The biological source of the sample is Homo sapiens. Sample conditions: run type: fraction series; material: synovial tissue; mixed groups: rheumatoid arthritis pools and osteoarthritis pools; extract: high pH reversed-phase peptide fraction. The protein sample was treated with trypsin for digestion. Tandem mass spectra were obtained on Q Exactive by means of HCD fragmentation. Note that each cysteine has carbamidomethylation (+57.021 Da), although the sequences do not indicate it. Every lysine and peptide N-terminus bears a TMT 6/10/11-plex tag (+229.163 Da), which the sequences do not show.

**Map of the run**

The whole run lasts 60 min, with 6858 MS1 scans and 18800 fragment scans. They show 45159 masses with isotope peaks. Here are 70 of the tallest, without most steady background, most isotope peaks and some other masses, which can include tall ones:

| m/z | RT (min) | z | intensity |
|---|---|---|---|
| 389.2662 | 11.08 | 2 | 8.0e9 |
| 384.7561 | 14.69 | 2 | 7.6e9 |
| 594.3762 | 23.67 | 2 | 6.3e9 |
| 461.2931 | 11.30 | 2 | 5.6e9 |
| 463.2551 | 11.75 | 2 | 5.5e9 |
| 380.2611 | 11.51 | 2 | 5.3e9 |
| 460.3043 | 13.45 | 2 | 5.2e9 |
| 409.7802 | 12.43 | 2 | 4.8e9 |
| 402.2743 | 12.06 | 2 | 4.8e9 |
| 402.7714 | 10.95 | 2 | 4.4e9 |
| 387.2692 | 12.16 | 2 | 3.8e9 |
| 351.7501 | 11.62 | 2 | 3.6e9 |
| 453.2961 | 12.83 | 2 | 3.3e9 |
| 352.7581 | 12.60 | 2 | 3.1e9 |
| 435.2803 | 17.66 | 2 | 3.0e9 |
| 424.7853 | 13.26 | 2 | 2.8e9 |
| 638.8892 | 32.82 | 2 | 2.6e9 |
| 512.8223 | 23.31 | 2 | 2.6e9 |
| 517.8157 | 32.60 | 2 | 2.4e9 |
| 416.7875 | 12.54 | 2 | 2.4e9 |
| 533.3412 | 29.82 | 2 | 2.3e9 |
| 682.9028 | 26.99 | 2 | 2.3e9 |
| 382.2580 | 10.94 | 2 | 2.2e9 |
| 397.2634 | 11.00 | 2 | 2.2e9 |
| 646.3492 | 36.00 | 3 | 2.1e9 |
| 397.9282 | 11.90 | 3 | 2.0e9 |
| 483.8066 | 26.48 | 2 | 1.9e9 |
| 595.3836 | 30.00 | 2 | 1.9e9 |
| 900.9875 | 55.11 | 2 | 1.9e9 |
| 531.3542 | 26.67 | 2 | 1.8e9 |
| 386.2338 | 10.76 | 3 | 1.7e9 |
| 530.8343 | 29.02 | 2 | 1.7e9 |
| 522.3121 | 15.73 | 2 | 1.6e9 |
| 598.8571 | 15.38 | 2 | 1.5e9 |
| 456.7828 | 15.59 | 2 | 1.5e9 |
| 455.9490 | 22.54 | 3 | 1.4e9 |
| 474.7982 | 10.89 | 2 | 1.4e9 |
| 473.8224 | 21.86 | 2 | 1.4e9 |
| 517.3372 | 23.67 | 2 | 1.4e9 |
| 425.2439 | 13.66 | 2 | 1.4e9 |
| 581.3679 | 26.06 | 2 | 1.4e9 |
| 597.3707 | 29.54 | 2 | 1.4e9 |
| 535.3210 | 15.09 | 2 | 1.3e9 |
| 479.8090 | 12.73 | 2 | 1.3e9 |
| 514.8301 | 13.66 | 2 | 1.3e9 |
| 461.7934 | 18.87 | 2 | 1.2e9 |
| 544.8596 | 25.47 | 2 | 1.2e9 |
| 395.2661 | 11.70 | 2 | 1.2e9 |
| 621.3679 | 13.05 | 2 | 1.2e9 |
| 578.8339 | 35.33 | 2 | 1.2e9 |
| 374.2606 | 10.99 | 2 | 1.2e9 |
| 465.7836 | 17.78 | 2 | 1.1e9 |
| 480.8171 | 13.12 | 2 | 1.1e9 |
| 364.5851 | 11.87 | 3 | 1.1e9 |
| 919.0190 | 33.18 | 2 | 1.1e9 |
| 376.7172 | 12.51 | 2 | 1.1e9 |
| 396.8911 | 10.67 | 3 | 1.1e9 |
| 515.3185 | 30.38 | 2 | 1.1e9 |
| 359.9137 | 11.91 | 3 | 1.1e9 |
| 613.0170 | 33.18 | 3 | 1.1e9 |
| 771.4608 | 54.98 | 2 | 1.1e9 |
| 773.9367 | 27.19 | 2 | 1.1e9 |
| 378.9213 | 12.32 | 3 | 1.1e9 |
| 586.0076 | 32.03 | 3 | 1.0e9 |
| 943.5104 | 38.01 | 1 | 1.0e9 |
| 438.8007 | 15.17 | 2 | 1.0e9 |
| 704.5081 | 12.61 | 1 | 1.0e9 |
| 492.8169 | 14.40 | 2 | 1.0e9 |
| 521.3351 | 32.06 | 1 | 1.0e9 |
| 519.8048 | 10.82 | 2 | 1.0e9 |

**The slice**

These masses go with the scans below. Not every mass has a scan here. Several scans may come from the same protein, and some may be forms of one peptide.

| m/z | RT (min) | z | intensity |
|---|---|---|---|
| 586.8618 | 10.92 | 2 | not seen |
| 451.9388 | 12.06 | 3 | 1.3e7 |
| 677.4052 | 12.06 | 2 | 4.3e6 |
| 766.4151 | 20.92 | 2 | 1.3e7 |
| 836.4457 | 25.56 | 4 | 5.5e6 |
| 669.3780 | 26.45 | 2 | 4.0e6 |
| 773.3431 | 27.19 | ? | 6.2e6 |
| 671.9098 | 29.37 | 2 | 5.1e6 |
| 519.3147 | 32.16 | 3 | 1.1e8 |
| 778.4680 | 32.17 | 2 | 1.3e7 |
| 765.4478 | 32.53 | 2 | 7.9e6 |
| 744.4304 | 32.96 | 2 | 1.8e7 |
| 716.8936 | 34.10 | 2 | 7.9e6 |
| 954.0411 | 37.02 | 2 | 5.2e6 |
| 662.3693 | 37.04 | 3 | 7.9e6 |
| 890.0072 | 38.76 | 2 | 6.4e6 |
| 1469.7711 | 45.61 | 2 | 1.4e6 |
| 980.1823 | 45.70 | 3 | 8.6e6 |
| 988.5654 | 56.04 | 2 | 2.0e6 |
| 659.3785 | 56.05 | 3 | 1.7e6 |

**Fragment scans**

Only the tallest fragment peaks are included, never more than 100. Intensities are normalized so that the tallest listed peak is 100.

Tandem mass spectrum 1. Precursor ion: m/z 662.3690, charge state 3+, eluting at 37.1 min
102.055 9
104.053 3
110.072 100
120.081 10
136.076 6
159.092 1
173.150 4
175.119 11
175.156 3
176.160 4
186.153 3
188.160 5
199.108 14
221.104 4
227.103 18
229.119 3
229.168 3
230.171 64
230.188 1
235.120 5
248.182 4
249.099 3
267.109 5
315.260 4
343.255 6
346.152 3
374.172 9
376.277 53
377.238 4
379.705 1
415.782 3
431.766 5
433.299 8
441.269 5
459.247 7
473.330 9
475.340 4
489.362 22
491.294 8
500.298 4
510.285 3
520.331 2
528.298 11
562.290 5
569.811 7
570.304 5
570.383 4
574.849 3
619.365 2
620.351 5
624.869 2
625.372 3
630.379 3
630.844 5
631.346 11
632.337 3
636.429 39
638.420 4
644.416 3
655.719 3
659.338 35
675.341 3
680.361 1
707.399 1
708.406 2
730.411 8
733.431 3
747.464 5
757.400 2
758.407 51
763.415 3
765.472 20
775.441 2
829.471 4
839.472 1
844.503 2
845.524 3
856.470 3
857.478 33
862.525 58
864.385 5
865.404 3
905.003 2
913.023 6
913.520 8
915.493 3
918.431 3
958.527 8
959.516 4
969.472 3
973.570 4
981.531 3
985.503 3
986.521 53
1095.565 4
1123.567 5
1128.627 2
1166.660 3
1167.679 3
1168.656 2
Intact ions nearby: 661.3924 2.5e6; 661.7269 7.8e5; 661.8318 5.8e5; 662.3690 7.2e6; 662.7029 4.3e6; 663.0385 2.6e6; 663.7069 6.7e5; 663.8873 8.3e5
First choice: PNSMVVEHPEFLK, probability 99%
Assignments: 376.277 y1+, 489.362 y2+, 636.429 y3+, 765.472 y4+, 862.525 y5+, 431.766 y5++, 500.298 y6++, 1128.627 y7+, 441.269 b2+, 528.298 b3+, 659.338 b4+, 758.407 b5+, 857.478 b6+, 986.521 b7+, 562.290 b8++, 675.341 b10++, 747.464 y4-H2O+, 491.294 y6-H2O++, 510.285 b3-H2O+, 839.472 b6-H2O+, 631.346 a4+, 730.411 a5+, 958.527 a7+, 199.108 int(PE-CO), 227.103 int(PE), 229.119 int(VE), 235.120 int(HP), 249.099 int(EH-H2O), 267.109 int(EH), 374.172 int(PEF), 102.055 imm(E), 104.053 imm(M), 110.072 imm(H), 120.081 imm(F), 230.171 cleaved tag

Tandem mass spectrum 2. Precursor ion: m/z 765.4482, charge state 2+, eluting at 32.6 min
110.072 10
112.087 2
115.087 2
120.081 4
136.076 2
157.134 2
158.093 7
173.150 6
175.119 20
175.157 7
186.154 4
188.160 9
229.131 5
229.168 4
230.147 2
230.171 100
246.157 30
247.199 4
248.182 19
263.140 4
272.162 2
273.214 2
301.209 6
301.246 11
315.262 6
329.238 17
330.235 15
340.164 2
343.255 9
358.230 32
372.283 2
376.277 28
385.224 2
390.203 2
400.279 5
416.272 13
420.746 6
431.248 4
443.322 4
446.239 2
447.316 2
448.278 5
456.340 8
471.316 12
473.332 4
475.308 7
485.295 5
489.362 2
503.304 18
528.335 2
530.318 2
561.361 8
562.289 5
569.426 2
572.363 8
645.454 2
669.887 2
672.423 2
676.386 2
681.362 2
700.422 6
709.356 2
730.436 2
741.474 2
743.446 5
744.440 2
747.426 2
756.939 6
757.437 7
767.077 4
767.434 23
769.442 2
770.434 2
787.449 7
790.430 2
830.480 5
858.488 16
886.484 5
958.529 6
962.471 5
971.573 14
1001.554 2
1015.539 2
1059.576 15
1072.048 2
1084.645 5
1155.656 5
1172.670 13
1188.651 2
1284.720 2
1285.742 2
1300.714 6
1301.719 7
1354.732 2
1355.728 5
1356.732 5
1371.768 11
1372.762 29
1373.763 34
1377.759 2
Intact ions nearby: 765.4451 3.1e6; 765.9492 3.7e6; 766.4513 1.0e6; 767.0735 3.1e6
First choice: QITQSALLAEAR, probability 99%
Assignments: 175.119 y1+, 246.157 y2+, 446.239 y4+, 743.446 y7+, 830.480 y8+, 958.529 y9+, 1059.576 y10+, 1172.670 y11+, 358.230 b1+, 471.316 b2+, 572.363 b3+, 700.422 b4+, 787.449 b5+, 858.488 b6+, 971.573 b7+, 1084.645 b8+, 1284.720 b10+, 158.093 y1-NH3+, 229.131 y2-NH3+, 1155.656 y11-NH3+, 769.442 b5-H2O+, 770.434 b5-NH3+, 330.235 a1+, 443.322 a2+, 672.423 a4+, 756.939 p-NH3++, 272.162 int(SAL), 112.087 imm(R-NH3), 230.171 cleaved tag, 757.437 p-NH3++ iso1

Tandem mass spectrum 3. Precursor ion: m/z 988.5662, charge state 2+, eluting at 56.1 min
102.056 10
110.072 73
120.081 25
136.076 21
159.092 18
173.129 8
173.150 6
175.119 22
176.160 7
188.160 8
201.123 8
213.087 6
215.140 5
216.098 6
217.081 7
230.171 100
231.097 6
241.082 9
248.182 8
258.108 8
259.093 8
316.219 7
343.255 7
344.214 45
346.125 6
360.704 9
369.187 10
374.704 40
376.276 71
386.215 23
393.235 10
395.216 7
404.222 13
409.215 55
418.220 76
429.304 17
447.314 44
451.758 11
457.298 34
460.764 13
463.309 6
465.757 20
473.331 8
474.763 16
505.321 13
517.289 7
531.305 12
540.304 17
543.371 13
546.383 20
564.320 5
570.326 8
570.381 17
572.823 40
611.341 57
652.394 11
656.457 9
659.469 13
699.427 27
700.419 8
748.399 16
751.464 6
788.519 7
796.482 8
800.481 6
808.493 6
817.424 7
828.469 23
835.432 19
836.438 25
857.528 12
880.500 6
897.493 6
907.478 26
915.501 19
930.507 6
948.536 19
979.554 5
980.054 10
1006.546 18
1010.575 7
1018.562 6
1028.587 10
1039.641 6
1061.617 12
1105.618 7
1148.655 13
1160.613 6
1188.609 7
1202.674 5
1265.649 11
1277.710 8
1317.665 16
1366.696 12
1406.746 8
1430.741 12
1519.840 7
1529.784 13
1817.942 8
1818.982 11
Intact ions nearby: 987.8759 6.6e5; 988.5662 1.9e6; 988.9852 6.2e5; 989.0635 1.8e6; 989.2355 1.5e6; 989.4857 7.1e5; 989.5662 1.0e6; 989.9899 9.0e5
First choice: NILEESLCELVAK, probability 99%
Assignments: 376.276 y1+, 447.314 y2+, 546.383 y3+, 659.469 y4+, 788.519 y5+, 948.536 y6+, 1061.617 y7+, 1148.655 y8+, 1277.710 y9+, 1406.746 y10+, 1519.840 y11+, 344.214 b1+, 457.298 b2+, 570.381 b3+, 699.427 b4+, 828.469 b5+, 915.501 b6+, 1028.587 b7+, 1188.609 b8+, 1317.665 b9+, 1430.741 b10+, 897.493 b6-H2O+, 1010.575 b7-H2O+, 316.219 a1+, 429.304 a2+, 979.554 p-H2O++, 980.054 p-NH3++, 346.125 int(EES), 102.056 imm(E), 230.171 cleaved tag

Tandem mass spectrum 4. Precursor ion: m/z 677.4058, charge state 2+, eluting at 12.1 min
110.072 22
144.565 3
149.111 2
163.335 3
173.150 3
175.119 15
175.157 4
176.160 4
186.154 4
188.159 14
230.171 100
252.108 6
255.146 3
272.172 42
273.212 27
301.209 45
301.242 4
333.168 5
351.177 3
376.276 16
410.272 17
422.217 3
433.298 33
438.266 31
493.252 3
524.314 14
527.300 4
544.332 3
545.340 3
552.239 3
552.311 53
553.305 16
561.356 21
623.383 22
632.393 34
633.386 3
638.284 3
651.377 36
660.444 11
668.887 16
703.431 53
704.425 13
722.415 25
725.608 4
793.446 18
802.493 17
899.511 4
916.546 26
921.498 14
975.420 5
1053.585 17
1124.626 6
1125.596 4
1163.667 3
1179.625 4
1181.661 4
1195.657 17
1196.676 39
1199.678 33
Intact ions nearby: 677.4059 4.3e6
First choice: AHNVAAQGK, probability 99%
Assignments: 376.276 y1+, 433.298 y2+, 561.356 y3+, 632.393 y4+, 703.431 y5+, 802.493 y6+, 916.546 y7+, 1053.585 y8+, 527.300 y8++, 301.209 b1+, 438.266 b2+, 552.311 b3+, 651.377 b4+, 722.415 b5+, 793.446 b6+, 921.498 b7+, 544.332 y3-NH3+, 899.511 y7-NH3+, 273.212 a1+, 410.272 a2+, 524.314 a3+, 623.383 a4+, 668.887 p-NH3++, 252.108 int(HN), 351.177 int(HNV), 422.217 int(HNVA), 110.072 imm(H), 230.171 cleaved tag

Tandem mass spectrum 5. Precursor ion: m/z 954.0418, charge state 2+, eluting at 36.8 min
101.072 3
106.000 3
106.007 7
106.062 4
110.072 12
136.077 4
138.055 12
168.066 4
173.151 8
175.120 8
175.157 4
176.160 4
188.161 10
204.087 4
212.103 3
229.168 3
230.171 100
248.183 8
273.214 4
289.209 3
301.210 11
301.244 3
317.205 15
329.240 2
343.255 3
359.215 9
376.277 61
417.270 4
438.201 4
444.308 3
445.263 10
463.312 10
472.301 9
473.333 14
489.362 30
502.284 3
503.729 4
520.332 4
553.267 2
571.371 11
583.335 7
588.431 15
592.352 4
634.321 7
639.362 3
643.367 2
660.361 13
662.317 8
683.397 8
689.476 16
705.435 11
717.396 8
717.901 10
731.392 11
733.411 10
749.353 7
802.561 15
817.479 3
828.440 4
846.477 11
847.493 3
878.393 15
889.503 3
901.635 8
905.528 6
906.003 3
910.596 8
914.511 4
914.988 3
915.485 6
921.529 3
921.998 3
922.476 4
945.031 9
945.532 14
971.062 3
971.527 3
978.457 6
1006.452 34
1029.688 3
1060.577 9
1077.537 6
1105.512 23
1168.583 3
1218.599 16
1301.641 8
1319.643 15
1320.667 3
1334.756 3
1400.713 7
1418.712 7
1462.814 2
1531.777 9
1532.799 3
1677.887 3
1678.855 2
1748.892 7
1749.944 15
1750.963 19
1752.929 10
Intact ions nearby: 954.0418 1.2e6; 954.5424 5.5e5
First choice: SQGCSEQVLTVLK, probability 99%
Assignments: 376.277 y1+, 489.362 y2+, 588.431 y3+, 689.476 y4+, 802.561 y5+, 901.635 y6+, 1029.688 y7+, 1462.814 y11+, 317.205 b1+, 445.263 b2+, 502.284 b3+, 662.317 b4+, 749.353 b5+, 878.393 b6+, 1006.452 b7+, 1105.512 b8+, 1218.599 b9+, 1319.643 b10+, 1418.712 b11+, 1531.777 b12+, 1301.641 b10-H2O+, 1400.713 b11-H2O+, 289.209 a1+, 417.270 a2+, 634.321 a4+, 978.457 a7+, 945.031 p-H2O++, 945.532 p-NH3++, 101.072 imm(Q), 230.171 cleaved tag

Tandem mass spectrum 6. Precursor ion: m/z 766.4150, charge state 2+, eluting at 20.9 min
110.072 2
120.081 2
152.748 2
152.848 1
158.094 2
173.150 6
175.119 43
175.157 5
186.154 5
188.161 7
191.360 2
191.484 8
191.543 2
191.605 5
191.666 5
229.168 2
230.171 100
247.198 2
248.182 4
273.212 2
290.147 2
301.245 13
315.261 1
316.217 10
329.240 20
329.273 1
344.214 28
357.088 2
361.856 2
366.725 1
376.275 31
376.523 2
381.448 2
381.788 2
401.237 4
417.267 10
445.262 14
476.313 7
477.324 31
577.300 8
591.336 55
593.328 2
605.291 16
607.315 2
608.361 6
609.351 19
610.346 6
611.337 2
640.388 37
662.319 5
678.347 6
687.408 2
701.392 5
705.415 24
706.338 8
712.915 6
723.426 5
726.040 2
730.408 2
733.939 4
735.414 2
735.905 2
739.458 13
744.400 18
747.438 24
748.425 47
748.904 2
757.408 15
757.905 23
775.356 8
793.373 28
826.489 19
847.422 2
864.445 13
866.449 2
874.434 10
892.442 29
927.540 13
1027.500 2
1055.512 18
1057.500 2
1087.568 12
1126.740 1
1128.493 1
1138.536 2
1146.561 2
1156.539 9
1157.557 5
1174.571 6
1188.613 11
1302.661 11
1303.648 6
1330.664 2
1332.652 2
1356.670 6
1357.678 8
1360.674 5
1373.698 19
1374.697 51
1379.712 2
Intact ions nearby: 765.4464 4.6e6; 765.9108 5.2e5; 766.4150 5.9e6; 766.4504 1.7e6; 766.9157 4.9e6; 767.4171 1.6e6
First choice: NTCTSVYTK, probability 99%
Assignments: 376.275 y1+, 477.324 y2+, 640.388 y3+, 739.458 y4+, 826.489 y5+, 927.540 y6+, 1087.568 y7+, 1188.613 y8+, 344.214 b1+, 445.262 b2+, 605.291 b3+, 706.338 b4+, 793.373 b5+, 892.442 b6+, 1055.512 b7+, 775.356 b5-H2O+, 874.434 b6-H2O+, 1138.536 b8-H2O+, 316.217 a1+, 417.267 a2+, 577.300 a3+, 678.347 a4+, 864.445 a6+, 757.408 p-H2O++, 757.905 p-NH3++, 230.171 cleaved tag

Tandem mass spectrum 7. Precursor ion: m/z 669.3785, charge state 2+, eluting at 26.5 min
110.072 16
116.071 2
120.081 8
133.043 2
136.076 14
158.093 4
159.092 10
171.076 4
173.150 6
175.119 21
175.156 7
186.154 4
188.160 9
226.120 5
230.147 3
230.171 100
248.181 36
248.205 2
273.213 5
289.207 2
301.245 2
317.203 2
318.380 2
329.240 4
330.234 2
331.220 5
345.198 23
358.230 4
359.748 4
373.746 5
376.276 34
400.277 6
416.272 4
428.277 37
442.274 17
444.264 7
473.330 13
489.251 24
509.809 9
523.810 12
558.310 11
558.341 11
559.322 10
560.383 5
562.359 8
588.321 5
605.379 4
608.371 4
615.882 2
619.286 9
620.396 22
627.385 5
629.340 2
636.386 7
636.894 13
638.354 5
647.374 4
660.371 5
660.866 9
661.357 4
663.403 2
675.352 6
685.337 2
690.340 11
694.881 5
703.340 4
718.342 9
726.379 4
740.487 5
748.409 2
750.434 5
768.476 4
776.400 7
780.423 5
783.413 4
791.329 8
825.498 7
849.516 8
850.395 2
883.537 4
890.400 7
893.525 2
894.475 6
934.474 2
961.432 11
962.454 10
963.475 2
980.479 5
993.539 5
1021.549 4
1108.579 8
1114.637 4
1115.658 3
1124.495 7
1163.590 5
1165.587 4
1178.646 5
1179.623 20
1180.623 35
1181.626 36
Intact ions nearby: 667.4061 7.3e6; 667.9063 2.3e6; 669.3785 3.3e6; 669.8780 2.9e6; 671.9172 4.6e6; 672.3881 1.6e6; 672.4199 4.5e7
First choice: SGDVSTWK, probability 70%
Assignments: 376.276 y1+, 562.359 y2+, 663.403 y3+, 750.434 y4+, 1021.549 y7+, 317.203 b1+, 489.251 b3+, 588.321 b4+, 675.352 b5+, 776.400 b6+, 289.207 a1+, 748.409 a6+, 660.371 p-H2O++, 660.866 p-NH3++, 159.092 imm(W), 230.171 cleaved tag

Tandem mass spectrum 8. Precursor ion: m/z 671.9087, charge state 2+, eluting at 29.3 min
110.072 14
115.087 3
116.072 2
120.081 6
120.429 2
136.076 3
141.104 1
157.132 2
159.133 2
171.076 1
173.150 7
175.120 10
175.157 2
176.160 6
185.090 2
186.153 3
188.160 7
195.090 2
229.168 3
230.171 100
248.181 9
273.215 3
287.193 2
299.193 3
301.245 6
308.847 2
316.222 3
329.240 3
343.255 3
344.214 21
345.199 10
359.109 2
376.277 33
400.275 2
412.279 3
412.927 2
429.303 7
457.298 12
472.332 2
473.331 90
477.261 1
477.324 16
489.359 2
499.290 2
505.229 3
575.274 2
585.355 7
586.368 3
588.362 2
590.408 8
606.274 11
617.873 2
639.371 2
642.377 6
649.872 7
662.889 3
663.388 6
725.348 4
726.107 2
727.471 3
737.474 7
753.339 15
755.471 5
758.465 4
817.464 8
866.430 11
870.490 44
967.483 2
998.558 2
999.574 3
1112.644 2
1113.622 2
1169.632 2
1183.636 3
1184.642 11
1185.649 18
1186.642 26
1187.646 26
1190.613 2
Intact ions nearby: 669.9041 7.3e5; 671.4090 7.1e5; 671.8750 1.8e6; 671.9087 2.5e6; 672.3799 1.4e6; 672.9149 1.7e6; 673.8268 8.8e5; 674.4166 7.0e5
First choice: NLQGLDPK, probability 98%
Assignments: 376.277 y1+, 473.331 y2+, 588.362 y3+, 758.465 y5+, 344.214 b1+, 457.298 b2+, 585.355 b3+, 642.377 b4+, 755.471 b5+, 870.490 b6+, 316.222 a1+, 429.303 a2+, 727.471 a5+, 663.388 p-NH3++, 230.171 cleaved tag
Probable co-eluting peptide: DCTFITK, 2+, precursor 671.88. Ions: 477.324 y2+, 505.229 b2+, 590.408 y3+, 606.274 b3+, 737.474 y4+, 866.430 b5+, 967.483 b6+, 998.558 y6+

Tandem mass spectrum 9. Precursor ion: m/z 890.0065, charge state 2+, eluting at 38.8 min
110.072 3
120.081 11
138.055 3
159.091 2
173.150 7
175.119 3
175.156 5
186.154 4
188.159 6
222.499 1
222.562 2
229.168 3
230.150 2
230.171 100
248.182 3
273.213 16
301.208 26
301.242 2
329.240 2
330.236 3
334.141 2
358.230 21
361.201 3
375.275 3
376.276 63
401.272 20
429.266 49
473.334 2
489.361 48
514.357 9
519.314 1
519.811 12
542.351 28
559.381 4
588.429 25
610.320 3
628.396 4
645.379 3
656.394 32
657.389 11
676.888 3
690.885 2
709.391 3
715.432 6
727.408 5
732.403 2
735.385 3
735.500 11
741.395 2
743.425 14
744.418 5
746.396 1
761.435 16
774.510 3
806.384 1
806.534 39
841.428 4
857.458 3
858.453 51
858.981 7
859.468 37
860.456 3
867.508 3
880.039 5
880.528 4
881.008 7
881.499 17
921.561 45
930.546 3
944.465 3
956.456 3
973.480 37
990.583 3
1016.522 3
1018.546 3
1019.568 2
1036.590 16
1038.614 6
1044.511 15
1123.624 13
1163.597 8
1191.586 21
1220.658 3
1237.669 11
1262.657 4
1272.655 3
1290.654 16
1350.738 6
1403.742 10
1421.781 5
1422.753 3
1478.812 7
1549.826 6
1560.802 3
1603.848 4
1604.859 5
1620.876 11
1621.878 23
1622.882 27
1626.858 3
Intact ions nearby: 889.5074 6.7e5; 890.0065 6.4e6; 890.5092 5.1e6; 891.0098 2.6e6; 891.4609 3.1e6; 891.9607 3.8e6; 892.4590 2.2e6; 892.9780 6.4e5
First choice: AGALNSN(+0.98)DAFVLK, probability 99%
Assignments: 376.276 y1+, 489.361 y2+, 588.429 y3+, 735.500 y4+, 806.534 y5+, 921.561 y6+, 1036.590 y7+, 1123.624 y8+, 1237.669 y9+, 1350.738 y10+, 1421.781 y11+, 1478.812 y12+, 301.208 b1+, 358.230 b2+, 429.266 b3+, 542.351 b4+, 656.394 b5+, 743.425 b6+, 858.453 b7+, 973.480 b8+, 1044.511 b9+, 1191.586 b10+, 1290.654 b11+, 1403.742 b12+, 1019.568 y7-NH3+, 841.428 b7-NH3+, 956.456 b8-NH3+, 1272.655 b11-H2O+, 273.213 a1+, 330.236 a2+, 401.272 a3+, 514.357 a4+, 628.396 a5+, 715.432 a6+, 1016.522 a9+, 1163.597 a10+, 1262.657 a11+, 881.008 p-H2O++, 881.499 p-NH3++, 334.141 int(DAF), 120.081 imm(F), 230.171 cleaved tag

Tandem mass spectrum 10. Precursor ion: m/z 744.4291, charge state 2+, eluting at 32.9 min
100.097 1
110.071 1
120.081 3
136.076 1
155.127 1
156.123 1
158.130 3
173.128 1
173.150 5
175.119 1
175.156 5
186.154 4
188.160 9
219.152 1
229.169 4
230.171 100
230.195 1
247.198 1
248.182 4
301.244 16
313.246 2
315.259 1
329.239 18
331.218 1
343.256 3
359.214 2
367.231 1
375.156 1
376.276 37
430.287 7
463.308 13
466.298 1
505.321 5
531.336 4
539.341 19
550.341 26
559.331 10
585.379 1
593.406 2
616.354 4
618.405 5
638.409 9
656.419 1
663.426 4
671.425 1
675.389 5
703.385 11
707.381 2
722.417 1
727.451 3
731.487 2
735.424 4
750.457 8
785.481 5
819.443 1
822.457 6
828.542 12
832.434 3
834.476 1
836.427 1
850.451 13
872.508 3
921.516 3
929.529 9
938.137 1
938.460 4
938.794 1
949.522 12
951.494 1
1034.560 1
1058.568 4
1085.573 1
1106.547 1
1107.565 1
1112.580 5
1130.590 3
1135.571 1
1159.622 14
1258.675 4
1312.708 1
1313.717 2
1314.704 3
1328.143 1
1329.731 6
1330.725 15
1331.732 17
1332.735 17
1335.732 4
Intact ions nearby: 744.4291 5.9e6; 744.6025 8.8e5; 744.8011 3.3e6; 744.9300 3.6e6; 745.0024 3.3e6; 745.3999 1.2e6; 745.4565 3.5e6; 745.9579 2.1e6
First choice: VTEGSFVYK, probability 99%
Assignments: 376.276 y1+, 539.341 y2+, 638.409 y3+, 785.481 y4+, 872.508 y5+, 929.529 y6+, 1058.568 y7+, 1159.622 y8+, 329.239 b1+, 430.287 b2+, 559.331 b3+, 616.354 b4+, 703.385 b5+, 850.451 b6+, 949.522 b7+, 1112.580 b8+, 832.434 b6-H2O+, 301.244 a1+, 531.336 a3+, 675.389 a5+, 822.457 a6+, 735.424 p-H2O++, 120.081 imm(F), 136.076 imm(Y), 230.171 cleaved tag

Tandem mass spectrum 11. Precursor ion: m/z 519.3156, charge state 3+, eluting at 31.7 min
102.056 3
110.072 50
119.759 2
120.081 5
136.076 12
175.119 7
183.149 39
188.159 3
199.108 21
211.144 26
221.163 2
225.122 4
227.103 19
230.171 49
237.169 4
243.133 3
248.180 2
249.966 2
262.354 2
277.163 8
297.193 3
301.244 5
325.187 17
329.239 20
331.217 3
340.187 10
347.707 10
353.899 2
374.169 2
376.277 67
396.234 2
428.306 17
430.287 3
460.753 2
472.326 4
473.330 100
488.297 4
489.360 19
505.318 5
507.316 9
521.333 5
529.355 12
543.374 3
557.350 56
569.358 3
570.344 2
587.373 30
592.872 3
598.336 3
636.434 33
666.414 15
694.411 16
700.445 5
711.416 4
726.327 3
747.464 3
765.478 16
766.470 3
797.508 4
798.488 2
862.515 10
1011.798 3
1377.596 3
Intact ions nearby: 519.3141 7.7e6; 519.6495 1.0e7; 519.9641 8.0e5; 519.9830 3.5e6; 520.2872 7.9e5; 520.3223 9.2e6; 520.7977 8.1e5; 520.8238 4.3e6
Relative to scan 1, the neutral mass is about 429.16 Da lighter. The peaks in common include scan 1's y1+, y2+, y3+, y4+ and y5+. Moved by the same mass, divided by the ion's charge: scan 1's b5+ to 329.239 (b1+ here), b7+ to 557.350 (b3+ here), b8++ to 347.707 (b4++ here), b10++ to 460.753 (b6++ here).
First choice: VVEHPEFLK, probability 99%
Assignments: 376.277 y1+, 489.360 y2+, 636.434 y3+, 765.478 y4+, 862.515 y5+, 329.239 b1+, 428.306 b2+, 557.350 b3+, 694.411 b4+, 347.707 b4++, 396.234 b5++, 460.753 b6++, 472.326 y2-NH3+, 747.464 y4-H2O+, 301.244 a1+, 529.355 a3+, 666.414 a4+, 199.108 int(PE-CO), 227.103 int(PE), 374.169 int(PEF), 102.056 imm(E), 110.072 imm(H), 120.081 imm(F), 230.171 cleaved tag

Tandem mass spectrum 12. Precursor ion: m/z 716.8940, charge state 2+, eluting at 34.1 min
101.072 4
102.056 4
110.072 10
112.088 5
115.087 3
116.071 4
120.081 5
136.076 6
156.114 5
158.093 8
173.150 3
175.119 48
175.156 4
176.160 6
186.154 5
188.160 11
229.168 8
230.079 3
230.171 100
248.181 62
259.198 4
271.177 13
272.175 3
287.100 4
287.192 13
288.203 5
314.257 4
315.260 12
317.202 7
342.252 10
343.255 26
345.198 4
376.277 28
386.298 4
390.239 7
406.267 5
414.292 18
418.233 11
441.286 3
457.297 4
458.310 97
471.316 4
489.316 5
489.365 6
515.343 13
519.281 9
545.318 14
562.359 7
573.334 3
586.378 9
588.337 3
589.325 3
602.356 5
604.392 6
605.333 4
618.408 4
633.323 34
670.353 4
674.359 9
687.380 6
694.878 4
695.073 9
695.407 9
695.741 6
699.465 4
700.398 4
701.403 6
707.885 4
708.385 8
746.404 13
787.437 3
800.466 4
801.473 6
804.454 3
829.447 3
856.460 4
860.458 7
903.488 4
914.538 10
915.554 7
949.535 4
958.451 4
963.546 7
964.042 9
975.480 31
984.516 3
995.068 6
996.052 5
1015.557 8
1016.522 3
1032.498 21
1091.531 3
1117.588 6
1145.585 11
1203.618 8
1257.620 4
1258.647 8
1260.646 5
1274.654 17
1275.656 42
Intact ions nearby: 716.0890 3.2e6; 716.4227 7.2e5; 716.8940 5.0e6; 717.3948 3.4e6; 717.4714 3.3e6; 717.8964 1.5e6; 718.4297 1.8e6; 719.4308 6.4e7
First choice: GMTNINDGLLR, probability 99%
Assignments: 175.119 y1+, 288.203 y2+, 458.310 y4+, 573.334 y5+, 687.380 y6+, 800.466 y7+, 1015.557 y9+, 287.192 b1+, 418.233 b2+, 519.281 b3+, 633.323 b4+, 746.404 b5+, 860.458 b6+, 975.480 b7+, 1032.498 b8+, 1145.585 b9+, 158.093 y1-NH3+, 271.177 y2-NH3+, 441.286 y4-NH3+, 670.353 y6-NH3+, 958.451 b7-NH3+, 259.198 a1+, 390.239 a2+, 605.333 a4+, 1117.588 a9+, 707.885 p-H2O++, 708.385 p-NH3++, 287.100 int(NDG), 112.088 imm(R-NH3), 230.171 cleaved tag

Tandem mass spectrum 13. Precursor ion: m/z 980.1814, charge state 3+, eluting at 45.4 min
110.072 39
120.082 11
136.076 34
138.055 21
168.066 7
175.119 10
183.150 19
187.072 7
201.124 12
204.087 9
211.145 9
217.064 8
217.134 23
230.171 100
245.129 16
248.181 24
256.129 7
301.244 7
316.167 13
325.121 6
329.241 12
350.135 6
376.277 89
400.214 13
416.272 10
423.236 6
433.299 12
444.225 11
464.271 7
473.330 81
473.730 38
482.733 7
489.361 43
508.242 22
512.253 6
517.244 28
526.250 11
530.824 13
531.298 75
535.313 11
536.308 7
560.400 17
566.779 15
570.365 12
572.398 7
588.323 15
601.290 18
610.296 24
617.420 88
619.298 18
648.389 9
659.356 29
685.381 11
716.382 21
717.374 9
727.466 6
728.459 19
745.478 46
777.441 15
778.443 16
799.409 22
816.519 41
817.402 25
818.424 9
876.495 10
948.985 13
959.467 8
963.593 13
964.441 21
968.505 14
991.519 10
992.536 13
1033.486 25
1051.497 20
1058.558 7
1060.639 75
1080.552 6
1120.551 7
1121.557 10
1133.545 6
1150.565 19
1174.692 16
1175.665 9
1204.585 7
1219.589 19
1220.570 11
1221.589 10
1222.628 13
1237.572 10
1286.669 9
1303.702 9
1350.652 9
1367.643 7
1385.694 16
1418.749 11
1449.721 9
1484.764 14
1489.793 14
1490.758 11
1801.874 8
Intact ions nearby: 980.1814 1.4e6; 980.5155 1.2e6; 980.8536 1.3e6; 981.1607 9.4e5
First choice: VSN(+0.98)GAGTM(+15.99)SVSLVADENPFAQGALK, probability 99%
Assignments: 376.277 y1+, 489.361 y2+, 560.400 y3+, 617.420 y4+, 745.478 y5+, 816.519 y6+, 963.593 y7+, 1060.639 y8+, 530.824 y8++, 1174.692 y9+, 1418.749 y11+, 1489.793 y12+, 329.241 b1+, 416.272 b2+, 531.298 b3+, 588.323 b4+, 659.356 b5+, 716.382 b6+, 1051.497 b9+, 1150.565 b10+, 728.459 y5-NH3+, 799.409 b7-H2O+, 1033.486 b9-H2O+, 1133.545 b10-NH3+, 1219.589 b11-H2O+, 1220.570 b11-NH3+, 301.244 a1+, 187.072 int(AD), 201.124 int(SL), 217.134 int(PF-CO), 245.129 int(PF), 316.167 int(PFA), 444.225 int(PFAQ), 120.082 imm(F), 230.171 cleaved tag

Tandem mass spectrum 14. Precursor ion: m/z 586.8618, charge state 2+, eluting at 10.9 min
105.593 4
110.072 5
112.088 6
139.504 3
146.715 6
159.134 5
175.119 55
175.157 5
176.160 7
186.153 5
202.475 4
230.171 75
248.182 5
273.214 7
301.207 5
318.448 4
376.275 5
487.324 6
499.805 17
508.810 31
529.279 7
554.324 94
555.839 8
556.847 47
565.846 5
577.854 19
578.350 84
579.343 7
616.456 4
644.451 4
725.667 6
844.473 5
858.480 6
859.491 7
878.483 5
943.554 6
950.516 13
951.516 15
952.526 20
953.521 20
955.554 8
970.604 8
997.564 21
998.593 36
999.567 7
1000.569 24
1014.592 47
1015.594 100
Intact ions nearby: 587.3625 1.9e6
First choice: none found

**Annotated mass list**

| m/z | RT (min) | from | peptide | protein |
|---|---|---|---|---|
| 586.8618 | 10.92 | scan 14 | unknown | - |
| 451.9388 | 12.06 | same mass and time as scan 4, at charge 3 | AHNVAAQGK | GDI2 (or a close relative) |
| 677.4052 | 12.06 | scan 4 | AHNVAAQGK | GDI2 (or a close relative) |
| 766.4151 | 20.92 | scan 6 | NTCTSVYTK | PRKDC |
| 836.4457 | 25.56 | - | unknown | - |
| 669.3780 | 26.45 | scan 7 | SGDVSTWK (uncertain) | ITIH3, if the peptide is right |
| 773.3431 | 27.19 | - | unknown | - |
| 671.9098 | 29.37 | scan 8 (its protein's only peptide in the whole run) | NLQGLDPK | SCARA3 (rests on one peptide) |
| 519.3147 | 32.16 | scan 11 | VVEHPEFLK | GSN |
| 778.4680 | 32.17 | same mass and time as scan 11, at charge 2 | VVEHPEFLK | GSN |
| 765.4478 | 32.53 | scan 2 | QITQSALLAEAR | PRKDC |
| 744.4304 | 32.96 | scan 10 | VTEGSFVYK | GDI2 |
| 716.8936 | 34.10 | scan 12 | GMTNINDGLLR | ITIH3 |
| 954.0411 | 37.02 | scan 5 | SQGCSEQVLTVLK | PRKDC |
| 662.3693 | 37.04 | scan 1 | PNSMVVEHPEFLK | GSN |
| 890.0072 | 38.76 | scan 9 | AGALNSN(+0.98)DAFVLK | GSN |
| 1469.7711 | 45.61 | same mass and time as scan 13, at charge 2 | VSN(+0.98)GAGTM(+15.99)SVSLVADENPFAQGALK | GSN |
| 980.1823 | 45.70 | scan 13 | VSN(+0.98)GAGTM(+15.99)SVSLVADENPFAQGALK | GSN |
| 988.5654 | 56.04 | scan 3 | NILEESLCELVAK | PRKDC |
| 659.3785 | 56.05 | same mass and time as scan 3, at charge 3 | NILEESLCELVAK | PRKDC |

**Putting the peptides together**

- Scans 1, 9, 11 and 13: 4 peptides of Gelsolin (GSN, P06396). These scans cover residues 49-61, 303-327 and 585-597 of its 782 residues.
- Scans 2, 3, 5 and 6: 4 peptides of DNA-dependent protein kinase catalytic subunit (PRKDC, P78527). These scans cover residues 109-117, 2335-2347, 2951-2962 and 3290-3302 of its 4128 residues.
- Scans 4 and 10: 2 peptides of Rab GDP dissociation inhibitor beta (GDI2, P50395). These scans cover residues 104-112 and 340-348 of its 445 residues. 1 of the peptides could also come from a close relative.